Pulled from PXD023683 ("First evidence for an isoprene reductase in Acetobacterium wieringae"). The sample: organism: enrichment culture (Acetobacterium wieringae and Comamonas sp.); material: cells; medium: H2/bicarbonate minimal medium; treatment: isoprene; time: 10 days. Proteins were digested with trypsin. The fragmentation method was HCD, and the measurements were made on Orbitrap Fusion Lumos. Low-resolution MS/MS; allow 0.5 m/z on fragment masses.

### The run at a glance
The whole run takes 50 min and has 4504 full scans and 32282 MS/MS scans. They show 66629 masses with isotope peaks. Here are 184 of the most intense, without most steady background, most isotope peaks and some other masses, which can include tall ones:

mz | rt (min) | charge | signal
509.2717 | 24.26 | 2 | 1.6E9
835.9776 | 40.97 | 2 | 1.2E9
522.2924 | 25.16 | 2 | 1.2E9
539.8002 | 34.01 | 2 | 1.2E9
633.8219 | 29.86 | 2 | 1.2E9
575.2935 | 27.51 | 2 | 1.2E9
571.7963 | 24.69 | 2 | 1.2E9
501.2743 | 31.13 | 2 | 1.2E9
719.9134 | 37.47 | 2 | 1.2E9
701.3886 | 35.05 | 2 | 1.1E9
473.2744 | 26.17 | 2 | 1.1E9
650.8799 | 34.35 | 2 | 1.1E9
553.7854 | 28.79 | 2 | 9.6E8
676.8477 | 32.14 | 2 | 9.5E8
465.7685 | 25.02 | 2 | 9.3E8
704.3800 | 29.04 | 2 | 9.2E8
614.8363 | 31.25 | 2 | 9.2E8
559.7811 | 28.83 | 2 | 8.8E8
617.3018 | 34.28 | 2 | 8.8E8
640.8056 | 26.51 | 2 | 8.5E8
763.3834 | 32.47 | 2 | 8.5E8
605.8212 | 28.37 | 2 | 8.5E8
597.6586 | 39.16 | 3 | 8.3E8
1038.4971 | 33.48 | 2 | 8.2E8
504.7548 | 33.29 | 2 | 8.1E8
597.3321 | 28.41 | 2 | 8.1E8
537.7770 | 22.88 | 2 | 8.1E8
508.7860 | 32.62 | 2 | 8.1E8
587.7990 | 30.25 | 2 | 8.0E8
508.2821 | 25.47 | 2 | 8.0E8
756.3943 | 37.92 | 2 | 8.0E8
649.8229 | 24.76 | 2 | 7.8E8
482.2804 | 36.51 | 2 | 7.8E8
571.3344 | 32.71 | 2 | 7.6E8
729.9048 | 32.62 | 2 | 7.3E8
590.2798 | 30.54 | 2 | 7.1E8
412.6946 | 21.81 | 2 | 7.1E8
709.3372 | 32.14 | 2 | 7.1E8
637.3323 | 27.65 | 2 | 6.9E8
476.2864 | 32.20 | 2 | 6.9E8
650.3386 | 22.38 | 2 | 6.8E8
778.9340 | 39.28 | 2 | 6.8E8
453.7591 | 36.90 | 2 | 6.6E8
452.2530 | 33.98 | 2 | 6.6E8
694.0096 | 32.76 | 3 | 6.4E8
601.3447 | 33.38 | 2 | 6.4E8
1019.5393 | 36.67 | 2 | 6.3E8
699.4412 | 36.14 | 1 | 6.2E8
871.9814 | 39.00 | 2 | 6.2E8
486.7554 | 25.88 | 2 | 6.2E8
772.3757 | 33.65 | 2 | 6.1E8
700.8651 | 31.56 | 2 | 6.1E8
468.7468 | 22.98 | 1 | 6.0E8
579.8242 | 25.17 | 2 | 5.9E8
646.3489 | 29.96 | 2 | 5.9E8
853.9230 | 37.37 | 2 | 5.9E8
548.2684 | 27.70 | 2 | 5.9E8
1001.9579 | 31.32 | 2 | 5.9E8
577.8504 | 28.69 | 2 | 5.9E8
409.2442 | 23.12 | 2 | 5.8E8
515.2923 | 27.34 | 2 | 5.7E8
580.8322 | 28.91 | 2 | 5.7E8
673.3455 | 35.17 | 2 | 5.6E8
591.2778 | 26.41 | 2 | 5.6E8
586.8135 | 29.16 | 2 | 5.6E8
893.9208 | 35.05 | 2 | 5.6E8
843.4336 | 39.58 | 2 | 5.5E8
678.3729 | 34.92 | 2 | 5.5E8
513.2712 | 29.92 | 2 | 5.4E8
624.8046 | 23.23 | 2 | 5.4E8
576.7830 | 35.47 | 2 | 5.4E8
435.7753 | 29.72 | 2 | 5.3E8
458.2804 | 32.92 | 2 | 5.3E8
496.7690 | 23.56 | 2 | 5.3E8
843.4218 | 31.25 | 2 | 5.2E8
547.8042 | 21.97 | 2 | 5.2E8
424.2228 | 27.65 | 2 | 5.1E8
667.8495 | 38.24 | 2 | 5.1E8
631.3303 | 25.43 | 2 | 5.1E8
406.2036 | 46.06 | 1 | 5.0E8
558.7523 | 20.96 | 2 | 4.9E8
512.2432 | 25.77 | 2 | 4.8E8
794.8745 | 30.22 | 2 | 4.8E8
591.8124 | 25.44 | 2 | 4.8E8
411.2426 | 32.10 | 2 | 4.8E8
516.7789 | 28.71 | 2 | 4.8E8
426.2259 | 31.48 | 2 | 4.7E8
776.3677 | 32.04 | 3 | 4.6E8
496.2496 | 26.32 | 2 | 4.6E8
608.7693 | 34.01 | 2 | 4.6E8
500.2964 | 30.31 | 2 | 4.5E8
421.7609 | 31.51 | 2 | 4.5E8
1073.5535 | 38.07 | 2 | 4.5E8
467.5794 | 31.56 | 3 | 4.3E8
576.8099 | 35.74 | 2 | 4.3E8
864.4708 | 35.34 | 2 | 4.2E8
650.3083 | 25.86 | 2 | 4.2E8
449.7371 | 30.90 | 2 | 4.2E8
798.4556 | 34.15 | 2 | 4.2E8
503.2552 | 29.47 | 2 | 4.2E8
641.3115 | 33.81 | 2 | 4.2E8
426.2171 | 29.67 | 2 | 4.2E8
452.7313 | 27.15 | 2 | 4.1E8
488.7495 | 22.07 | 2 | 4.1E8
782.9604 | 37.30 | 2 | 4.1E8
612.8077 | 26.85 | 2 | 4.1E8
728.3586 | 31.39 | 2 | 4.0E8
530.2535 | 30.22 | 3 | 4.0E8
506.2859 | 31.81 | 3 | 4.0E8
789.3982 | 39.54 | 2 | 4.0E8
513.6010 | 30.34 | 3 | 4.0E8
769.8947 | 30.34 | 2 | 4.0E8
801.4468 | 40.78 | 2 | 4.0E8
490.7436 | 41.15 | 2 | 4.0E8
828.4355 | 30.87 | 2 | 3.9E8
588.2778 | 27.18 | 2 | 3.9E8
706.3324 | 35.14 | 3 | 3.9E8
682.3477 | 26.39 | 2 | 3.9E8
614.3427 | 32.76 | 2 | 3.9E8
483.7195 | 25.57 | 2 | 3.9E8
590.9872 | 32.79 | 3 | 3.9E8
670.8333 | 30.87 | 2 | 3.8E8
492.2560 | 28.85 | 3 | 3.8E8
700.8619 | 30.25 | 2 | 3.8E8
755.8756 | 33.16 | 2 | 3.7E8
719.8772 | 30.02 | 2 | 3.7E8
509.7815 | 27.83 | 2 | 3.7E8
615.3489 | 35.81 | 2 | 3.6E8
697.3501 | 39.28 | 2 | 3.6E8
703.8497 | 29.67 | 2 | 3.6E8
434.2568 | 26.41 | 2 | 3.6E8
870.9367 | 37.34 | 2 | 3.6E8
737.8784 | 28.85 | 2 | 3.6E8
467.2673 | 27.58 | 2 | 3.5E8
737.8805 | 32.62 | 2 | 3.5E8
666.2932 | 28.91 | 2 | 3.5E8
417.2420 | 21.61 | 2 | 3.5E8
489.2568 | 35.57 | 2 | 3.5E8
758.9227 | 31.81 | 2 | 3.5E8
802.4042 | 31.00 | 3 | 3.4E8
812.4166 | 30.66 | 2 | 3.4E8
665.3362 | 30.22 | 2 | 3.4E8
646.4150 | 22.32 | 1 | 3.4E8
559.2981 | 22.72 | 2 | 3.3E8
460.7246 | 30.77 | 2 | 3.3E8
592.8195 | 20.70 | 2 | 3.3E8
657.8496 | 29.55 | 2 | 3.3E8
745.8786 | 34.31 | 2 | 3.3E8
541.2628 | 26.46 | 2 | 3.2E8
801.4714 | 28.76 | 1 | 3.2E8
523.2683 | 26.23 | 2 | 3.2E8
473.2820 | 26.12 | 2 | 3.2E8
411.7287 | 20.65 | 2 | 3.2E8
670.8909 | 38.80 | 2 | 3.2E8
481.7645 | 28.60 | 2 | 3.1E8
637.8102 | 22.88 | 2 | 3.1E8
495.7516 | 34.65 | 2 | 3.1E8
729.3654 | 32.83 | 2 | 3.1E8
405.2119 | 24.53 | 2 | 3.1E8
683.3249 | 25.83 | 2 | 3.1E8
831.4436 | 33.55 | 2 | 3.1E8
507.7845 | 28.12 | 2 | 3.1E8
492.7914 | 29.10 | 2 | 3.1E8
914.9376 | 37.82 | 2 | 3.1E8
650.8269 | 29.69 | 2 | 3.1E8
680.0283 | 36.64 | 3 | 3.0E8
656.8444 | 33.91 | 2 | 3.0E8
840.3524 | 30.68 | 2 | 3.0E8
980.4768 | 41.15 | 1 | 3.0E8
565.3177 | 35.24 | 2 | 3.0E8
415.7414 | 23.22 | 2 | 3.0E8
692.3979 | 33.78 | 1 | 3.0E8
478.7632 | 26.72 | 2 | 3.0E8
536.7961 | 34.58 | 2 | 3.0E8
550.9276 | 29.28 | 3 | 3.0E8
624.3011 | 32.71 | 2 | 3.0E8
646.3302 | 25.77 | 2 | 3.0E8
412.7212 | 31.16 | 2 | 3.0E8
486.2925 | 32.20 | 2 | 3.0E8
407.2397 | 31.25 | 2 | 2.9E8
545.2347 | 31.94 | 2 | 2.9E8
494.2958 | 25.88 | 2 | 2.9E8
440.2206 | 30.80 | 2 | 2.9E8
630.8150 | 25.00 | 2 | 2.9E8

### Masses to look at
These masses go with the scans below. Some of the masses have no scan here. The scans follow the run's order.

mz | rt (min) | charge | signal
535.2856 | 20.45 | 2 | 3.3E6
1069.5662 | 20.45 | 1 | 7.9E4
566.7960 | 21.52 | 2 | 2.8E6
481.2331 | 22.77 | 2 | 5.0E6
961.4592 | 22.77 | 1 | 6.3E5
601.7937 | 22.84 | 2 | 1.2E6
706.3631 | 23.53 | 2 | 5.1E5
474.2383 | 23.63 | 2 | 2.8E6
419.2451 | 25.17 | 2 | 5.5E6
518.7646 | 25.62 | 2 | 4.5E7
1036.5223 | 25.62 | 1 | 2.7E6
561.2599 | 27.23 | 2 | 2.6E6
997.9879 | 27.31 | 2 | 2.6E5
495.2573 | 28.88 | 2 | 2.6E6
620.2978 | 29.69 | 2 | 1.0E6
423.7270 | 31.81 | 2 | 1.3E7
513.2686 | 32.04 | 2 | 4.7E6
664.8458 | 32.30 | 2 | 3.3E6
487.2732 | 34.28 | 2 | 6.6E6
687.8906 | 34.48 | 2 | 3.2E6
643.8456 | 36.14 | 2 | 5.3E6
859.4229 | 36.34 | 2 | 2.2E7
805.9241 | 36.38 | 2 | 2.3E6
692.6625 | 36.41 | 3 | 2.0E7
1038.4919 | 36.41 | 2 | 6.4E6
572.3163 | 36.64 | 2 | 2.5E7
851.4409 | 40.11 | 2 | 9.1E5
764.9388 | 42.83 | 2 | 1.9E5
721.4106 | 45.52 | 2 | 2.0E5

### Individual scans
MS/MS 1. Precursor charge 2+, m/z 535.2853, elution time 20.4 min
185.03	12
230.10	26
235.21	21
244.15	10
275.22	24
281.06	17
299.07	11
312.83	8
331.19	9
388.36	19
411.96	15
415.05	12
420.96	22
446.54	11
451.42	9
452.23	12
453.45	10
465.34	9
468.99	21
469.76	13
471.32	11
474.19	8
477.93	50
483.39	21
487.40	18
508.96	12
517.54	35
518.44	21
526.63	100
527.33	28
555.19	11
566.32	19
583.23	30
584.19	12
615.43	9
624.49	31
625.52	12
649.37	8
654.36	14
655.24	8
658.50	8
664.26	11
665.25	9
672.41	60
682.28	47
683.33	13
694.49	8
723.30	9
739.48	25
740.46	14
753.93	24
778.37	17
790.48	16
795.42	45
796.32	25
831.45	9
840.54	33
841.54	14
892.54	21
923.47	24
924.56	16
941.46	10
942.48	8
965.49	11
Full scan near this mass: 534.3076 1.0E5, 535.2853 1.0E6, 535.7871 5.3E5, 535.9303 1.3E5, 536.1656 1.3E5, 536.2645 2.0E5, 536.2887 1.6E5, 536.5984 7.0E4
Leading candidate: DNTDHVLKK
Estimated probability: 99%
Peak assignments:
- 526.63: parent-H2O 2+
- 477.93: y8 2+
- 682.28: b6
- 795.42: b7
- 840.54: y7
- 624.49: y5
- 583.23: b5
- 230.10: b2
- 796.32: b7 isotope
- 739.48: y6
- 275.22: y2
- 923.47: b8
- 420.96: y7 2+
- 388.36: y3
- 487.40: y4
- 778.37: b7-NH3
- 924.56: b8 isotope
- 740.46: y6 isotope
- 841.54: y7 isotope
- 683.33: b6 isotope
- 584.19: b5 isotope
- 625.52: y5 isotope
- 664.26: b6-H2O
- 331.19: b3
- 312.83: y5 2+

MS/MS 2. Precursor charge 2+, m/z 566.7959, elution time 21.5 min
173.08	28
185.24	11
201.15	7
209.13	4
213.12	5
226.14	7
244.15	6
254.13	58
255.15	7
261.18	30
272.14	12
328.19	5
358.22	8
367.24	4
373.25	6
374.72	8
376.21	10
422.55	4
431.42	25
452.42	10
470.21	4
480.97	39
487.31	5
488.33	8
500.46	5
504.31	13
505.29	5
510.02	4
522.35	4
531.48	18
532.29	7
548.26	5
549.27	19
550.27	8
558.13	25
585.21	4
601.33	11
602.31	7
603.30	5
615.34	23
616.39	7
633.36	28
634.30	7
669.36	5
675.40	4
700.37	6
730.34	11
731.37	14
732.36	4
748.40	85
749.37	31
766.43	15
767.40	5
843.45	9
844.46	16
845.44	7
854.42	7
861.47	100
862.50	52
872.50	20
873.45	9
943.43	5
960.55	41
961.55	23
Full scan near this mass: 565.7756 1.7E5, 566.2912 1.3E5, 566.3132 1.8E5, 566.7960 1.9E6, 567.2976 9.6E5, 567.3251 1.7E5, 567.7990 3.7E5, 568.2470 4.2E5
Leading candidate: ATVIDEKDNK
Estimated probability: 99%
Peak assignments:
- 861.47: y7
- 748.40: y6
- 254.13: b3-H2O
- 862.50: y7 isotope
- 960.55: y8
- 480.97: y8 2+
- 749.37: y6 isotope
- 261.18: y2
- 633.36: y5
- 173.08: b2
- 558.13: parent-H2O 2+
- 431.42: y7 2+
- 615.34: y5-H2O
- 961.55: y8 isotope
- 872.50: b8
- 531.48: y9 2+
- 844.46: y7-NH3 or a8
- 731.37: y6-NH3
- 504.31: y4
- 272.14: b3
- 730.34: y6-H2O
- 601.33: a6
- 376.21: y3
- 873.45: b8 isotope
- 843.45: y7-H2O
- 374.72: y6 2+
- 358.22: y3-H2O
- 634.30: y5 isotope
- 854.42: b8-H2O
- 943.43: y8-NH3
- 505.29: y4 isotope
- 487.31: y4-NH3
- 367.24: b4-H2O
- 732.36: y6-NH3 isotope

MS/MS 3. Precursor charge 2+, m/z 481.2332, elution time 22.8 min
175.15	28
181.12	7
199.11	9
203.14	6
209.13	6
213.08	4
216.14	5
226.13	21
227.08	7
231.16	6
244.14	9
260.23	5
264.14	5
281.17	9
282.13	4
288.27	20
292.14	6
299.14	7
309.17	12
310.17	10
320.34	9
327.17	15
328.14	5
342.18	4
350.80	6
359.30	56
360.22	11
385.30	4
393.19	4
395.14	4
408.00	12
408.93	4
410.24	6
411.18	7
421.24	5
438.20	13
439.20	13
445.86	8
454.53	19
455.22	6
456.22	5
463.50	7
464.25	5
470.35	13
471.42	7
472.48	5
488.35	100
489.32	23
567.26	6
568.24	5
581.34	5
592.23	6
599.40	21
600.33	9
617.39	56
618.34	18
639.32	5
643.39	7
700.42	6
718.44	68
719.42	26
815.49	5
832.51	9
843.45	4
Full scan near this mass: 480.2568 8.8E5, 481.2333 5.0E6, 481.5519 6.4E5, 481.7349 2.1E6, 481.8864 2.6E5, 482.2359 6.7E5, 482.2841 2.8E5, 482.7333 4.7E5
Leading candidate: ENTEEAIR
Estimated probability: 99%
Peak assignments:
- 488.35: y4
- 718.44: y6
- 617.39: y5
- 359.30: y3
- 175.15: y1
- 719.42: y6 isotope
- 489.32: y4 isotope
- 599.40: y5-H2O
- 226.13: b2-H2O
- 288.27: y2
- 618.34: y5 isotope
- 327.17: b3-H2O
- 470.35: y4-H2O
- 309.17: y5 2+
- 360.22: y3 isotope
- 832.51: y7
- 244.14: b2
- 700.42: y6-H2O
- 815.49: y7-NH3
- 216.14: a2

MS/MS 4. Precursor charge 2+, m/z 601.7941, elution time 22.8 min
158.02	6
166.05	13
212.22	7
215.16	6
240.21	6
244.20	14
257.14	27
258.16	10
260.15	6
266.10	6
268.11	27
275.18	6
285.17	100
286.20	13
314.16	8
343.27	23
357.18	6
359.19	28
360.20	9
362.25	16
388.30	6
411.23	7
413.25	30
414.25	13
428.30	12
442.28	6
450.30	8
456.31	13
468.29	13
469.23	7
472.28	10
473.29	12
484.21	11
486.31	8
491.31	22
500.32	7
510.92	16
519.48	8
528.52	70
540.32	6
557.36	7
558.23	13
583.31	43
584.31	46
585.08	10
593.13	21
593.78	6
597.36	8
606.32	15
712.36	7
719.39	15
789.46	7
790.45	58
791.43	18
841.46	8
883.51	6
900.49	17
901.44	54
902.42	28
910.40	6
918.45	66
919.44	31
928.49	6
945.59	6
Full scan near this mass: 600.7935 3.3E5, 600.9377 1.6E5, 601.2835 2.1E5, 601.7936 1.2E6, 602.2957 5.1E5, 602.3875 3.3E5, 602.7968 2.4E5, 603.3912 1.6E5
Leading candidate: FHQALDESQK
Estimated probability: 99%
Peak assignments:
- 285.17: b2
- 528.52: y9 2+
- 918.45: y8
- 790.45: y7
- 901.44: y8-NH3
- 919.44: y8 isotope
- 413.25: b3
- 902.42: y8-NH3 isotope
- 257.14: a2
- 491.31: y4
- 791.43: y7 isotope
- 900.49: y8-H2O or a8
- 362.25: y3
- 606.32: y5
- 719.39: y6
- 456.31: a4
- 473.29: y4-H2O
- 484.21: b4
- 597.36: b5
- 841.46: b7
- 712.36: b6
- 928.49: b8
- 275.18: y2
- 910.40: b8-H2O

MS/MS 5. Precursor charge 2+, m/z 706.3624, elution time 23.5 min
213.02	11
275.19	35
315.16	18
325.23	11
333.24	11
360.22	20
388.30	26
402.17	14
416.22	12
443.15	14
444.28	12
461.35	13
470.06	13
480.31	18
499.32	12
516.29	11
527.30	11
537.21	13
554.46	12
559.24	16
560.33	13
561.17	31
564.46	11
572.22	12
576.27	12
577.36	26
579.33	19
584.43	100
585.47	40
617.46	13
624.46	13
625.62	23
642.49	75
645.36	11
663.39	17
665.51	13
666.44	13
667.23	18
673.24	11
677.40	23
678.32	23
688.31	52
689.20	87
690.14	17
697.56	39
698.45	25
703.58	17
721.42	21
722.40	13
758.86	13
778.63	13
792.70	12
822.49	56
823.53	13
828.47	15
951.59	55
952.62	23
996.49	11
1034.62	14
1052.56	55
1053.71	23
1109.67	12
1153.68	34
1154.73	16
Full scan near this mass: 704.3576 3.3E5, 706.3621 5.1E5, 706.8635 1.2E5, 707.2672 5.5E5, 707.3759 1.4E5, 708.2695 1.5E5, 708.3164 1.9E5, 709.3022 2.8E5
Leading candidate: GSNTTETHPVIGAK
Estimated probability: 99%
Peak assignments:
- 584.43: y6
- 822.49: y8
- 951.59: y9
- 1052.56: y10
- 585.47: y6 isotope
- 697.56: parent-H2O 2+
- 275.19: y3
- 1153.68: y11
- 388.30: y4
- 577.36: y11 2+
- 1053.71: y10 isotope
- 952.62: y9 isotope
- 721.42: y7
- 360.22: b4
- 1154.73: y11 isotope
- 828.47: b8
- 1034.62: y10-H2O
- 443.15: b5-H2O
- 823.53: y8 isotope
- 461.35: b5
- 572.22: b6-H2O
- 673.24: b7-H2O
- 996.49: a10

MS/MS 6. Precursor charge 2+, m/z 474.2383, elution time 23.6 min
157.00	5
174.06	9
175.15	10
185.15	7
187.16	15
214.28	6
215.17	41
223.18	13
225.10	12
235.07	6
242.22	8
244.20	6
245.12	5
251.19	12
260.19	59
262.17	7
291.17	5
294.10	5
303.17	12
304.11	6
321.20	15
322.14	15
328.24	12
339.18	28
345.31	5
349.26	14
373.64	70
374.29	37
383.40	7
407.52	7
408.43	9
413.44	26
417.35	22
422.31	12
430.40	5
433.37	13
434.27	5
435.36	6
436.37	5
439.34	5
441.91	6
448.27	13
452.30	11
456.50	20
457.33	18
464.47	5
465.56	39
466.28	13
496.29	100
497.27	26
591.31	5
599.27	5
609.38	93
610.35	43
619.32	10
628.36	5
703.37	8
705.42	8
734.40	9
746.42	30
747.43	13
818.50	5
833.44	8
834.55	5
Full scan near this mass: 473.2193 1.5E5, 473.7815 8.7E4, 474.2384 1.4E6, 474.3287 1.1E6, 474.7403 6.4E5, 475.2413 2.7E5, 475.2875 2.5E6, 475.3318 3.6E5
Leading candidate: NSHIFSSR
Estimated probability: 99%
Peak assignments:
- 496.29: y4
- 609.38: y5
- 373.64: y6 2+
- 610.35: y5 isotope
- 465.56: parent-H2O 2+
- 746.42: y6
- 339.18: b3
- 497.27: y4 isotope
- 417.35: y7 2+
- 322.14: b3-NH3
- 321.20: b3-H2O
- 349.26: y3
- 747.43: y6 isotope
- 452.30: b4
- 175.15: y1
- 174.06: a2
- 833.44: y7
- 185.15: b2-NH3
- 262.17: y2
- 244.20: y2-H2O
- 599.27: b5
- 591.31: y5-H2O
- 834.55: y7 isotope

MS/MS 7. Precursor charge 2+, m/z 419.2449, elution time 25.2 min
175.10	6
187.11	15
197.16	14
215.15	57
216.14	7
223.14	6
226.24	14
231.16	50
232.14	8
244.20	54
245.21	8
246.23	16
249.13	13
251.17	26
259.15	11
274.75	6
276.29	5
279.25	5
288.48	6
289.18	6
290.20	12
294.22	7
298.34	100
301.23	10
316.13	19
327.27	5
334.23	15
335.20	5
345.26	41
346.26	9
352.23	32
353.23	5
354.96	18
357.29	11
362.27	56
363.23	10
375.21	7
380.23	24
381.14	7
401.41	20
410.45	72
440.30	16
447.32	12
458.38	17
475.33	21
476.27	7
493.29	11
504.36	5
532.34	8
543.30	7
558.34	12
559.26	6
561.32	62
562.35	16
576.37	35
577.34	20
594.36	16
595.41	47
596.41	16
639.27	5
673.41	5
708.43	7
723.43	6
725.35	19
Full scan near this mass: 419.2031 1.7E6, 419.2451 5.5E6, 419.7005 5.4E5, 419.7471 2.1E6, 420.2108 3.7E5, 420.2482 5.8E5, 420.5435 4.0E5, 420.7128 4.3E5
Leading candidate: EIHLTPK
Estimated probability: 95%
Peak assignments:
- 298.34: y5 2+
- 410.45: parent-H2O 2+
- 215.15: a2
- 362.27: b3-H2O
- 244.20: y2
- 595.41: y5
- 345.26: y3
- 576.37: b5-H2O
- 352.23: a3
- 380.23: b3
- 475.33: b4-H2O
- 354.96: y6 2+
- 458.38: y4
- 440.30: y4-H2O
- 596.41: y5 isotope
- 594.36: b5
- 226.24: y2-H2O
- 493.29: b4
- 363.23: b3-H2O isotope
- 381.14: b3 isotope
- 476.27: b4-H2O isotope
- 708.43: y6
- 327.27: y3-H2O
- 673.41: b6-H2O

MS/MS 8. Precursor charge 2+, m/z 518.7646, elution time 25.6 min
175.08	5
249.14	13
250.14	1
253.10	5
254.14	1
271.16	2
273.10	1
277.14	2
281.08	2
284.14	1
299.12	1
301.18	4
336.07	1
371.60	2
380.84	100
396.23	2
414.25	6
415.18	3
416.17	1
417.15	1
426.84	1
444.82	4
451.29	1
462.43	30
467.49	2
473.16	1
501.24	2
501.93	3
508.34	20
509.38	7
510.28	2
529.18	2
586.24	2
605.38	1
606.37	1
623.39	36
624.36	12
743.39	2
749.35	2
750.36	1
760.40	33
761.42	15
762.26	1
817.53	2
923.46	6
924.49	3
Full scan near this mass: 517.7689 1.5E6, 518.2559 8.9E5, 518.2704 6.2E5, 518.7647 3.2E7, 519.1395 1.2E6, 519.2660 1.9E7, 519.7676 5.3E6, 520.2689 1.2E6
Leading candidate: LYHDGYIR
Estimated probability: 99%
Peak assignments:
- 380.84: y6 2+
- 623.39: y5
- 760.40: y6
- 462.43: y7 2+
- 508.34: y4
- 761.42: y6 isotope
- 249.14: a2
- 624.36: y5 isotope
- 509.38: y4 isotope
- 414.25: b3
- 923.46: y7
- 175.08: y1
- 924.49: y7 isotope
- 501.24: a4

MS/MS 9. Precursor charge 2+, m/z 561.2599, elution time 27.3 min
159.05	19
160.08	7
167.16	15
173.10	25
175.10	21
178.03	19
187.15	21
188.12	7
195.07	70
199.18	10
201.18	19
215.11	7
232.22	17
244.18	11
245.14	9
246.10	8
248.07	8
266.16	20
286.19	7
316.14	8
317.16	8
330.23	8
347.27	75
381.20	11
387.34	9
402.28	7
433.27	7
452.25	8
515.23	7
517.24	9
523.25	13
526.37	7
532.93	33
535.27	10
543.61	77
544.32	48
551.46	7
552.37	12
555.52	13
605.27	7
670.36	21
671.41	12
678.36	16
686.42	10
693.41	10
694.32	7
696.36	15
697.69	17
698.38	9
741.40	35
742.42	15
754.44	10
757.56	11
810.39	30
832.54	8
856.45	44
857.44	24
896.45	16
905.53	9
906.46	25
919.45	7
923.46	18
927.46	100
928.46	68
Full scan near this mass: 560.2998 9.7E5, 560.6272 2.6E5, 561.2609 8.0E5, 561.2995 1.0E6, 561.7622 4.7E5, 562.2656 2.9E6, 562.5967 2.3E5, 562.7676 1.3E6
Leading candidate: GHADAFSGGFR
Estimated probability: 99%
Peak assignments:
- 927.46: y9
- 195.07: b2
- 928.46: y9 isotope
- 856.45: y8
- 741.40: y7
- 532.93: y10 2+
- 857.44: y8 isotope
- 670.36: y6
- 175.10: y1
- 266.16: b3
- 742.42: y7 isotope
- 167.16: a2
- 523.25: y5
- 552.37: parent-H2O 2+
- 671.41: y6 isotope
- 381.20: b4
- 686.42: b7
- 452.25: b5
- 248.07: b3-H2O
- 919.45: a10

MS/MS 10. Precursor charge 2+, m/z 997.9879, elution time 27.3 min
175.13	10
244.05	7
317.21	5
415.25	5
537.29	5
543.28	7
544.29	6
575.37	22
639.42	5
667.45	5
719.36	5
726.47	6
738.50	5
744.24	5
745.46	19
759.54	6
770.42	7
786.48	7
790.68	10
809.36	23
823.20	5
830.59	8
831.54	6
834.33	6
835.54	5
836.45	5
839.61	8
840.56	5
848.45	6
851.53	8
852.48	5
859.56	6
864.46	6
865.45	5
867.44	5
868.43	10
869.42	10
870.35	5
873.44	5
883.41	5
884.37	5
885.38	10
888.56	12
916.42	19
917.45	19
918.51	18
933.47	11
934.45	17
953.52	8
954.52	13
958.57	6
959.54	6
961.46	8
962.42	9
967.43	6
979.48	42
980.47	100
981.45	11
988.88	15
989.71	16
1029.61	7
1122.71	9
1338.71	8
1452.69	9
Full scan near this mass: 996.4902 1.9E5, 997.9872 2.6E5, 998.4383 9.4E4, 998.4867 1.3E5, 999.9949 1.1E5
Leading candidate: LGEDKNSEYEATNQVGLK
Estimated probability: 99%
Peak assignments:
- 988.88: parent-H2O 2+
- 790.68: b14 2+ or y14 2+
- 868.43: b16 2+
- 1122.71: y10
- 1452.69: y13
- 830.59: y8
- 1338.71: y12
- 543.28: b5
- 759.54: y7
- 848.45: y15 2+
- 317.21: y3
- 873.44: b8
- 744.24: b7
- 415.25: b4
- 639.42: b6-H2O

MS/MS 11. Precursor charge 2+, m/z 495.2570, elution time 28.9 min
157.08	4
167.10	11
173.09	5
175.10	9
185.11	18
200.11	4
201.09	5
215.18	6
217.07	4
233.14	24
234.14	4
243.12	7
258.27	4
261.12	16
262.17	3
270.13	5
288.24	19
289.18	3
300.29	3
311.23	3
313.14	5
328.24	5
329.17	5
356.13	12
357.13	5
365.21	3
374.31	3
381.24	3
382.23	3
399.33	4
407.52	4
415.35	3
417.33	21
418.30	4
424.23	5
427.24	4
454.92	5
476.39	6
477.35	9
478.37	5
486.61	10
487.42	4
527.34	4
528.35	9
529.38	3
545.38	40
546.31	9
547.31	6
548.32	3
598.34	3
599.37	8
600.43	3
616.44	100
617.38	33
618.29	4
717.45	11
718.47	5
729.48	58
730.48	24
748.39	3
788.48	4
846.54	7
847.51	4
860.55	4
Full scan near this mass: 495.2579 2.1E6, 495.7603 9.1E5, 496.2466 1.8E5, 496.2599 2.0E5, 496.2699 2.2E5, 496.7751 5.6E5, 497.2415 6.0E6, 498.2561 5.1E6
Leading candidate: EMIAQEIR
Estimated probability: 99%
Peak assignments:
- 616.44: y5
- 729.48: y6
- 545.38: y4
- 617.38: y5 isotope
- 233.14: a2
- 730.48: y6 isotope
- 417.33: y3
- 288.24: y2
- 261.12: b2
- 356.13: b3-H2O
- 486.61: parent-H2O 2+
- 546.31: y4 isotope
- 175.10: y1
- 528.35: y4-NH3
- 599.37: y5-NH3
- 243.12: b2-H2O
- 427.24: b4-H2O
- 399.33: y3-H2O
- 527.34: y4-H2O
- 860.55: y7
- 418.30: y3 isotope
- 598.34: y5-H2O
- 529.38: y4-NH3 isotope
- 600.43: y5-NH3 isotope
- 374.31: b3

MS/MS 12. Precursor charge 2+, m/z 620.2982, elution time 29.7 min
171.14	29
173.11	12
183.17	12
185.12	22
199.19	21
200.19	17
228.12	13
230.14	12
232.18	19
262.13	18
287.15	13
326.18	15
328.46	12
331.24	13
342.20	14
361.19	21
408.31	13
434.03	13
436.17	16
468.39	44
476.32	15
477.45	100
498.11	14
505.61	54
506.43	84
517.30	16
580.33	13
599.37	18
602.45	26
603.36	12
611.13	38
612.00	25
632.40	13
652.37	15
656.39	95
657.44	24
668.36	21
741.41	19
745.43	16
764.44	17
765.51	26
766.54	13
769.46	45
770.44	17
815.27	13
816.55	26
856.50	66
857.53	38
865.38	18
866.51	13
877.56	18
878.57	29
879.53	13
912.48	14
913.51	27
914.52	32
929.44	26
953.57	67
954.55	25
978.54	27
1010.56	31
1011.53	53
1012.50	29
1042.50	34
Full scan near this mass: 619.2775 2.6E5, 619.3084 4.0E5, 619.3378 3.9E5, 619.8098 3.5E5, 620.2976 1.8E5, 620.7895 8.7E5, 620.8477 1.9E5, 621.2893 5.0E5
Leading candidate: GDNPSLGMHVGR
Estimated probability: 99%
Peak assignments:
- 477.45: y9 2+
- 656.39: y6
- 953.57: y9
- 856.50: y8
- 769.46: y7
- 468.39: y4
- 857.53: y8 isotope
- 611.13: parent-H2O 2+
- 954.55: y9 isotope
- 657.44: y6 isotope
- 232.18: y2
- 599.37: y5
- 770.44: y7 isotope
- 331.24: y3
- 287.15: b3
- 173.11: b2

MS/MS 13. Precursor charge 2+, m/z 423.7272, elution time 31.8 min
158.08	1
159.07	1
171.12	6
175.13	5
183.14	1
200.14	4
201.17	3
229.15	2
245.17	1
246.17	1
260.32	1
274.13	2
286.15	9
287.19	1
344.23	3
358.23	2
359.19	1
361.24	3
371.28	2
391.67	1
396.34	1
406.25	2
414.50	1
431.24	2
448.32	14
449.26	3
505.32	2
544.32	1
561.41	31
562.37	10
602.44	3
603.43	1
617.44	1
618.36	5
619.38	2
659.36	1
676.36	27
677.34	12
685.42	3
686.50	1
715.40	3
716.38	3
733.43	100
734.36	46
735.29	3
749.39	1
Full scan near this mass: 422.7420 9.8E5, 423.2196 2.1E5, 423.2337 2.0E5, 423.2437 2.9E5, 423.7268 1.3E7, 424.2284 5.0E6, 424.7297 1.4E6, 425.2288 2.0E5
Leading candidate: LGDLSWR
Estimated probability: 50%
Competing matches: IGDLSWR, 50%
Leucine and isoleucine cannot be told apart here.
Peak assignments (top candidate):
- 733.43: y6
- 734.36: y6 isotope
- 561.41: y4
- 676.36: y5
- 448.32: y3
- 677.34: y5 isotope
- 562.37: y4 isotope
- 286.15: b3
- 171.12: b2
- 175.13: y1
- 716.38: y6-NH3
- 715.40: y6-H2O
- 361.24: y2
- 344.23: y2-NH3
- 449.26: y3 isotope
- 371.28: a4
- 431.24: y3-NH3

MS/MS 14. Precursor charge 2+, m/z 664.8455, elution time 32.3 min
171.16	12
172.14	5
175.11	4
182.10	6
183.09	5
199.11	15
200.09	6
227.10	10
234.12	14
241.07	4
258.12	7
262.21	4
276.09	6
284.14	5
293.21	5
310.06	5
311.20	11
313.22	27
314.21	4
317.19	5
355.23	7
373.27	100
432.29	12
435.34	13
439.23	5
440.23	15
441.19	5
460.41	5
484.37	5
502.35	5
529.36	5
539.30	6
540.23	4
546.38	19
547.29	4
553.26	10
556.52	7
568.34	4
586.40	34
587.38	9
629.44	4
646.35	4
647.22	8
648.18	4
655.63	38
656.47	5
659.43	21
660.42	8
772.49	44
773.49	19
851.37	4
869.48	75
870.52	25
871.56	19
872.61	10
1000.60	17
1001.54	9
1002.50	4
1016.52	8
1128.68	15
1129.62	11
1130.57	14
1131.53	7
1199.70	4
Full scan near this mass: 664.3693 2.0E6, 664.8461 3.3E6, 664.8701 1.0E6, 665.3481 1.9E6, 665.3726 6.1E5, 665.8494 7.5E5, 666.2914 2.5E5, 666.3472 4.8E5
Leading candidate: VVNFPGEPGDIGK
Estimated probability: 99%
Peak assignments:
- 869.48: y9
- 772.49: y8
- 655.63: parent-H2O 2+
- 586.40: y6
- 313.22: b3
- 870.52: y9 isotope
- 773.49: y8 isotope
- 199.11: b2
- 1130.57: y11
- 435.34: y9 2+
- 432.29: y4
- 171.16: a2
- 587.38: y6 isotope
- 1016.52: y10
- 1131.53: y11 isotope
- 539.30: b5-H2O
- 460.41: b4
- 529.36: a5
- 317.19: y3
- 568.34: y6-H2O
- 851.37: y9-H2O

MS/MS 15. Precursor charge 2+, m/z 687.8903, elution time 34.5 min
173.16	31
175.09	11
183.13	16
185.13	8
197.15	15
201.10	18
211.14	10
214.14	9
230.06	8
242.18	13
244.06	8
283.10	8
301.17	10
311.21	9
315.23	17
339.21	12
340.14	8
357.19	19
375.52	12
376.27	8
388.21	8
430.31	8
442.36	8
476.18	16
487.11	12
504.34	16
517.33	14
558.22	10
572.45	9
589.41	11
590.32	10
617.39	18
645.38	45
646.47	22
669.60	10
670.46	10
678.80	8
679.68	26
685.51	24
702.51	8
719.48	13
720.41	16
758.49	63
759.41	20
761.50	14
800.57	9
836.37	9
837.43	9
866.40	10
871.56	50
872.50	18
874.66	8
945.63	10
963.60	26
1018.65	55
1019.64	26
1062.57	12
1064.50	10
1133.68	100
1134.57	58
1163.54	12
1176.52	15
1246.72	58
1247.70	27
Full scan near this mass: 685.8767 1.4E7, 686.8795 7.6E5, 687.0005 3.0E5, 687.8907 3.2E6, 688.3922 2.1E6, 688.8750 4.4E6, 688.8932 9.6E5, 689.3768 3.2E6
Leading candidate: KLDFLIQEVNR
Estimated probability: 99%
Peak assignments:
- 1133.68: y9
- 758.49: y6
- 1134.57: y9 isotope
- 1246.72: y10
- 1018.65: y8
- 871.56: y7
- 645.38: y5
- 1247.70: y10 isotope
- 1019.64: y8 isotope
- 646.47: y5 isotope
- 759.41: y6 isotope
- 357.19: b3
- 617.39: b5
- 872.50: y7 isotope
- 504.34: b4
- 517.33: y4
- 242.18: b2
- 339.21: b3-H2O
- 589.41: a5
- 175.09: y1
- 678.80: parent-H2O 2+
- 702.51: a6
- 388.21: y3

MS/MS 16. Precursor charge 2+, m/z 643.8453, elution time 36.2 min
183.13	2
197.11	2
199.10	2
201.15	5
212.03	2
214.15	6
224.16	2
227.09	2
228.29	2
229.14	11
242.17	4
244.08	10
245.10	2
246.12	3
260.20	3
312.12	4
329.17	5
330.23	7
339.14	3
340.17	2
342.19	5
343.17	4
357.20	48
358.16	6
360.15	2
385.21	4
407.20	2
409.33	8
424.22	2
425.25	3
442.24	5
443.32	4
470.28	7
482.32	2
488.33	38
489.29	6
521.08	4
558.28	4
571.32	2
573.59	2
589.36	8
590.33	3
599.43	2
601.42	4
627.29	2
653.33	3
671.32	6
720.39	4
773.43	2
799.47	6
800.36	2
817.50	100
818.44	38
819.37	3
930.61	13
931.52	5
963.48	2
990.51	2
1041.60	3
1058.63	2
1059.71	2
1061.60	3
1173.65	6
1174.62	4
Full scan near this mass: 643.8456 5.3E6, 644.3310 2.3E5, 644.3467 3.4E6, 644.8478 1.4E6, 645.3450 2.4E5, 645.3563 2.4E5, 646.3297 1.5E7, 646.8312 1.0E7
Leading candidate: IDQLPMTPMLK
Estimated probability: 99%
Peak assignments:
- 817.50: y7
- 357.20: b3
- 488.33: y4
- 818.44: y7 isotope
- 930.61: y8
- 229.14: b2
- 589.36: y5
- 409.33: y7 2+
- 358.16: b3 isotope
- 1173.65: y10
- 489.29: y4 isotope
- 931.52: y8 isotope
- 329.17: a3
- 201.15: a2
- 442.24: a4
- 720.39: y6
- 242.17: y2-H2O
- 1174.62: y10 isotope
- 1041.60: y9-NH3
- 260.20: y2
- 590.33: y5 isotope
- 339.14: b3-H2O
- 1058.63: y9
- 1059.71: y9 isotope
- 571.32: y5-H2O

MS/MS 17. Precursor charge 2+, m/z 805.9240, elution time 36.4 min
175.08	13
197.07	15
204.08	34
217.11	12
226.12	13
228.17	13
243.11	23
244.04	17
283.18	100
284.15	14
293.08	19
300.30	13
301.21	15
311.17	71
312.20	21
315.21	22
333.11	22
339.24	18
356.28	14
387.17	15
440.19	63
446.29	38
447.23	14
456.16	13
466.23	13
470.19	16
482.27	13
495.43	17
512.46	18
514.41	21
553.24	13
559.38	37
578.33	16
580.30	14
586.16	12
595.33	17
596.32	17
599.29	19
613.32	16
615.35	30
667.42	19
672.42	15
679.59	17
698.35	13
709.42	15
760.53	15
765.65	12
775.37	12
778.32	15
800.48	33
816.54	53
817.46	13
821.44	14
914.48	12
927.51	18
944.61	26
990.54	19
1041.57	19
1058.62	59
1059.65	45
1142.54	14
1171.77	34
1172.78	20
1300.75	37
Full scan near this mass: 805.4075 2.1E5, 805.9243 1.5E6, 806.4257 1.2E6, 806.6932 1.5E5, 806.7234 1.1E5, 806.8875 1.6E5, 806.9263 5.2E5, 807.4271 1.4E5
Leading candidate: FYEINQGSILLEGK
Estimated probability: 99%
Peak assignments:
- 283.18: a2
- 311.17: b2
- 440.19: b3
- 1058.62: y10
- 816.54: y8
- 1059.65: y10 isotope
- 446.29: y4
- 1300.75: y12
- 559.38: y5
- 1171.77: y11
- 204.08: y2
- 944.61: y9
- 333.11: y3
- 315.21: y3-H2O
- 1172.78: y11 isotope
- 293.08: b2-H2O
- 1041.57: y10-NH3
- 667.42: b5
- 927.51: y9-NH3
- 778.32: b6-NH3
- 672.42: y6
- 447.23: y4 isotope
- 553.24: b4
- 817.46: y8 isotope

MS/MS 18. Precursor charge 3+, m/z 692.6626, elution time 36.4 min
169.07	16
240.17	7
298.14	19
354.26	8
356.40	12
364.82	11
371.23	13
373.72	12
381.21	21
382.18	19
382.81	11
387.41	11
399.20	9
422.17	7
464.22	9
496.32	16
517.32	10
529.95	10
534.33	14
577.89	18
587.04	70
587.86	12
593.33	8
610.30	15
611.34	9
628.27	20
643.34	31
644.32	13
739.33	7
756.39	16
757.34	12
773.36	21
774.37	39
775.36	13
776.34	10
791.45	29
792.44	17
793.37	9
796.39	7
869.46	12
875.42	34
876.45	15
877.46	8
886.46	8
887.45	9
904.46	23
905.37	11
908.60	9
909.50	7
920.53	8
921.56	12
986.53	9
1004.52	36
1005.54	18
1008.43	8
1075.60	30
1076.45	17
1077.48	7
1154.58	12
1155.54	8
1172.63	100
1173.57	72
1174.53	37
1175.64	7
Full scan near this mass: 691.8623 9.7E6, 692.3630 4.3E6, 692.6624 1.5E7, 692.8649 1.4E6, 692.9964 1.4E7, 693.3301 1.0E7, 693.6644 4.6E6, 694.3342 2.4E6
Leading candidate: EKQNQYIPAETMFDSFK
Estimated probability: 99%
Peak assignments:
- 1172.63: y10
- 1173.57: y10 isotope
- 587.04: y10 2+
- 774.37: y6
- 1004.52: y8
- 875.42: y7
- 643.34: y5
- 1075.60: y9
- 904.46: b7
- 773.36: b6-H2O
- 381.21: y3
- 628.27: b5
- 1005.54: y8 isotope
- 1076.45: y9 isotope
- 496.32: y4
- 756.39: y6-H2O
- 876.45: y7 isotope
- 610.30: b5-H2O
- 775.36: y6 isotope
- 644.32: y5 isotope
- 1154.58: y10-H2O
- 905.37: b7 isotope
- 887.45: b7-NH3
- 886.46: b7-H2O
- 1155.54: y10-H2O isotope
- 240.17: b2-H2O

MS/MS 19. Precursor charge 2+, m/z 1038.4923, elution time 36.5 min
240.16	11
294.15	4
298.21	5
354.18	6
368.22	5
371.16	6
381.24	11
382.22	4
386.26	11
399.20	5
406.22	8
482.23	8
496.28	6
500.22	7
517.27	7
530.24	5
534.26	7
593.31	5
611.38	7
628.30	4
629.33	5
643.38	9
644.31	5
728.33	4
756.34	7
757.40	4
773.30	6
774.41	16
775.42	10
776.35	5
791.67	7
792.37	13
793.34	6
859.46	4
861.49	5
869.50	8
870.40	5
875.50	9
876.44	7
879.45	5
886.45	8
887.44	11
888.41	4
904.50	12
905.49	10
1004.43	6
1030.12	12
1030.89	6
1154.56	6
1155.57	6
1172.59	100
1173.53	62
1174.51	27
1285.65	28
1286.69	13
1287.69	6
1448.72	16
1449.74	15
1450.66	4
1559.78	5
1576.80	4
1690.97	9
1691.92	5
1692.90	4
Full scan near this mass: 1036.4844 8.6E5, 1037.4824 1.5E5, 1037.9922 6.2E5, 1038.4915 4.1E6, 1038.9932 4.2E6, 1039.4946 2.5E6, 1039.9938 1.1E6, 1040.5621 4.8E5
Same neutral mass as scan 18, at another charge and at about the same time. Shared peaks include that scan's b5, b7, y3, y4, y5, y7, y8 and y10.
Leading candidate: EKQNQYIPAETMFDSFK
Estimated probability: 99%
Peak assignments:
- 1172.59: y10
- 1173.53: y10 isotope
- 1285.65: y11
- 774.41: y6 or b6-NH3
- 1448.72: y12
- 1449.74: y12 isotope
- 1286.69: y11 isotope
- 904.50: b7
- 887.44: b7-NH3
- 386.26: b3
- 240.16: b2-H2O
- 381.24: y3
- 643.38: y5
- 1690.97: y14
- 875.50: y7
- 886.45: b7-H2O
- 482.23: b4-H2O
- 500.22: b4
- 611.38: b5-NH3
- 756.34: y6-H2O
- 1154.56: y10-H2O
- 1004.43: y8
- 496.28: y4
- 773.30: b6-H2O
- 1691.92: y14 isotope
- 1559.78: y13-NH3
- 644.31: y5 isotope
- 368.22: b3-H2O
- 294.15: y2
- 888.41: b7-NH3 isotope
- 628.30: b5
- 1576.80: y13
- 382.22: y3 isotope

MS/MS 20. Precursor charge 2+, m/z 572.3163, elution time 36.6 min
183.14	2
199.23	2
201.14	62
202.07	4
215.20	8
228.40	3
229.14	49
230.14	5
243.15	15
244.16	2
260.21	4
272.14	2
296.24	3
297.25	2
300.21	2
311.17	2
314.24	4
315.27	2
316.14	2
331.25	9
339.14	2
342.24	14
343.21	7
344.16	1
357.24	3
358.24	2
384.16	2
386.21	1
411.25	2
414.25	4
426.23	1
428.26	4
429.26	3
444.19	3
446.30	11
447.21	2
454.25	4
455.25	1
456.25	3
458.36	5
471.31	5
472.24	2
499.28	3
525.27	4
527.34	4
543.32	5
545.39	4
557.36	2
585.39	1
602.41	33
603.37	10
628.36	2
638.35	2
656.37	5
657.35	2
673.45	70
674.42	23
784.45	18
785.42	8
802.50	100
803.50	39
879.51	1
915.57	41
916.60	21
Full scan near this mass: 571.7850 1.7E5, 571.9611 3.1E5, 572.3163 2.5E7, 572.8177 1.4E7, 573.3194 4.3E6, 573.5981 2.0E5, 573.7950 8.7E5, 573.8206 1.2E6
Leading candidate: DLIEAGVDALK
Estimated probability: 99%
Peak assignments:
- 802.50: y8
- 673.45: y7
- 201.14: a2
- 229.14: b2
- 915.57: y9
- 803.50: y8 isotope
- 602.41: y6
- 674.42: y7 isotope
- 916.60: y9 isotope
- 784.45: y8-H2O
- 243.15: y2-NH3
- 342.24: b3
- 446.30: y4
- 603.37: y6 isotope
- 331.25: y3
- 785.42: y8-H2O isotope
- 471.31: b4
- 656.37: y7-NH3
- 458.36: y9 2+
- 260.21: y2
- 527.34: y5-H2O
- 545.39: y5
- 428.26: y4-H2O
- 447.21: y4 isotope
- 657.35: y7-NH3 isotope

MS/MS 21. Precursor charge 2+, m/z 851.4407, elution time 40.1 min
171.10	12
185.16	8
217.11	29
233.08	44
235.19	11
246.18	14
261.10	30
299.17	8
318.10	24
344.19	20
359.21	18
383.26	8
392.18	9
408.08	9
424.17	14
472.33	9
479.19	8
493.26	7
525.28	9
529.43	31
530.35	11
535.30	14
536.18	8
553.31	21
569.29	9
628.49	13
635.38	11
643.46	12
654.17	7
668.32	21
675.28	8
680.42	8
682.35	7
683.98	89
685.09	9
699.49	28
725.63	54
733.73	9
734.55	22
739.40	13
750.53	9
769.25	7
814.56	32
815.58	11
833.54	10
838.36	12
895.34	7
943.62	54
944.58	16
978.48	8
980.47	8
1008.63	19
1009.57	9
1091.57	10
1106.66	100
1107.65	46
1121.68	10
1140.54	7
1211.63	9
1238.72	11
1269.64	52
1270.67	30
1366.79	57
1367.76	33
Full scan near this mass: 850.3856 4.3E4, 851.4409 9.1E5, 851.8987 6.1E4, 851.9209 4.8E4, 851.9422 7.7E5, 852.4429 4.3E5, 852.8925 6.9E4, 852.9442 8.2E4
Leading candidate: FSTPYYEDAVGLLVK
Estimated probability: 99%
Peak assignments:
- 1106.66: y10
- 683.98: y12 2+
- 1366.79: y12
- 725.63: y13-H2O 2+
- 943.62: y9
- 1269.64: y11
- 1107.65: y10 isotope
- 1367.76: y12 isotope
- 814.56: y8
- 529.43: y5
- 1270.67: y11 isotope
- 217.11: b2-H2O
- 699.49: y7
- 318.10: b3-H2O
- 734.55: y13 2+
- 359.21: y3
- 944.58: y9 isotope
- 246.18: y2
- 628.49: y6
- 235.19: b2
- 530.35: y5 isotope
- 815.58: y8 isotope
- 635.38: y11 2+
- 408.08: y8 2+
- 472.33: y4 or y9 2+
- 682.35: y7-NH3

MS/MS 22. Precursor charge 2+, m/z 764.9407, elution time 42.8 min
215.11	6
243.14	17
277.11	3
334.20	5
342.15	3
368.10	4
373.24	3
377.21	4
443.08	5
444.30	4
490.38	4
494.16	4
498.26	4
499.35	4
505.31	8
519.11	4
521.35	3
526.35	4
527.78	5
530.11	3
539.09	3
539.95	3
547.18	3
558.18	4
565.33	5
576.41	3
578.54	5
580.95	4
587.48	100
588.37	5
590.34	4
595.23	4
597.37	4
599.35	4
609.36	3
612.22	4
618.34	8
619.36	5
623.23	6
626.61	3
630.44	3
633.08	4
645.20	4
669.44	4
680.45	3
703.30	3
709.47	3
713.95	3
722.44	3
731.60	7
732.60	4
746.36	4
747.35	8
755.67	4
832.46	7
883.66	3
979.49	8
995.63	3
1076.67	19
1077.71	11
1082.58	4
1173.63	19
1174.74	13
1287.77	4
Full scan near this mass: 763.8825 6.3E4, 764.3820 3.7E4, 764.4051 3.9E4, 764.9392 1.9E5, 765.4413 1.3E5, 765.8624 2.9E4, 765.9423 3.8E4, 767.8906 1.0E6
Leading candidate: LELPPFTLIGATTR
Estimated probability: 99%
Peak assignments:
- 587.48: y11 2+
- 1173.63: y11
- 1076.67: y10
- 243.14: b2
- 1174.74: y11 isotope
- 1077.71: y10 isotope
- 979.49: y9
- 618.34: y6
- 505.31: y5
- 832.46: y8
- 215.11: a2
- 377.21: y3
- 669.44: a6

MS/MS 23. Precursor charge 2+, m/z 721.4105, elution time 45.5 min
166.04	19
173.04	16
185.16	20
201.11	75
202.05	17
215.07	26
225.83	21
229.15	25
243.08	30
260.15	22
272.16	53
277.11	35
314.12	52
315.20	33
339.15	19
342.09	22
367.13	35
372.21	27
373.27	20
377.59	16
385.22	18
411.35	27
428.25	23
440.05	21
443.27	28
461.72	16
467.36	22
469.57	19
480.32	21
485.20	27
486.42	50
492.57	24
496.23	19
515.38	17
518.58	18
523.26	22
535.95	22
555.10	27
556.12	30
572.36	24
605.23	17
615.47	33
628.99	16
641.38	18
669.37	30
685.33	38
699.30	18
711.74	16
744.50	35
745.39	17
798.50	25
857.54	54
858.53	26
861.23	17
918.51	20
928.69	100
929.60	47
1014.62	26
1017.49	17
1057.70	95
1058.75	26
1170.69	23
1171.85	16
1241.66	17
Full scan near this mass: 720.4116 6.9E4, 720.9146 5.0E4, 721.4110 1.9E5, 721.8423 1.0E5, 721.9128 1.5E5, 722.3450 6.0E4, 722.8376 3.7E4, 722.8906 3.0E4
Leading candidate: EAALEAIEEILIK
Estimated probability: 99%
Peak assignments:
- 928.69: y8
- 1057.70: y9
- 201.11: b2
- 857.54: y7
- 272.16: b3
- 486.42: y4
- 929.60: y8 isotope
- 744.50: y6
- 615.47: y5
- 1058.75: y9 isotope
- 858.53: y7 isotope
- 1170.69: y10
- 260.15: y2
- 496.23: b5-H2O
- 385.22: b4
- 1241.66: y11
- 745.39: y6 isotope
- 1171.85: y10 isotope

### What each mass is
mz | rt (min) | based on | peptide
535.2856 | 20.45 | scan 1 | DNTDHVLKK
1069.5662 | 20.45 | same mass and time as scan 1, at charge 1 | DNTDHVLKK
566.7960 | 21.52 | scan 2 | ATVIDEKDNK
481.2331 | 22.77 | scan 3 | ENTEEAIR
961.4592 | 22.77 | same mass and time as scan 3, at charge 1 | ENTEEAIR
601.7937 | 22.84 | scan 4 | FHQALDESQK
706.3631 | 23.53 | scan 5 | GSNTTETHPVIGAK
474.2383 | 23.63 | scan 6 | NSHIFSSR
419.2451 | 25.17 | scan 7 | EIHLTPK
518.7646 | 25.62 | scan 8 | LYHDGYIR
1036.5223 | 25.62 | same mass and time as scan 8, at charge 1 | LYHDGYIR
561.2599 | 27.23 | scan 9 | GHADAFSGGFR
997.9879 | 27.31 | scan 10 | LGEDKNSEYEATNQVGLK
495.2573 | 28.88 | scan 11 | EMIAQEIR
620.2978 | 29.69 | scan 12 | GDNPSLGMHVGR
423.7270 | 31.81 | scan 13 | LGDLSWR (I or L uncertain)
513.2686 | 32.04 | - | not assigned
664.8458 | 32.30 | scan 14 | VVNFPGEPGDIGK
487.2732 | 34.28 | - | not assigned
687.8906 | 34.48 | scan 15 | KLDFLIQEVNR
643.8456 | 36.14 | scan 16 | IDQLPMTPMLK
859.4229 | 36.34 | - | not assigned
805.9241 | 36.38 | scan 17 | FYEINQGSILLEGK
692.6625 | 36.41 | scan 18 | EKQNQYIPAETMFDSFK
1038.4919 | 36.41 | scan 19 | EKQNQYIPAETMFDSFK
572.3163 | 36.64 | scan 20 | DLIEAGVDALK
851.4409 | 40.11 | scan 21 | FSTPYYEDAVGLLVK
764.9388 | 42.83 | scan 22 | LELPPFTLIGATTR
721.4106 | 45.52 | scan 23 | EAALEAIEEILIK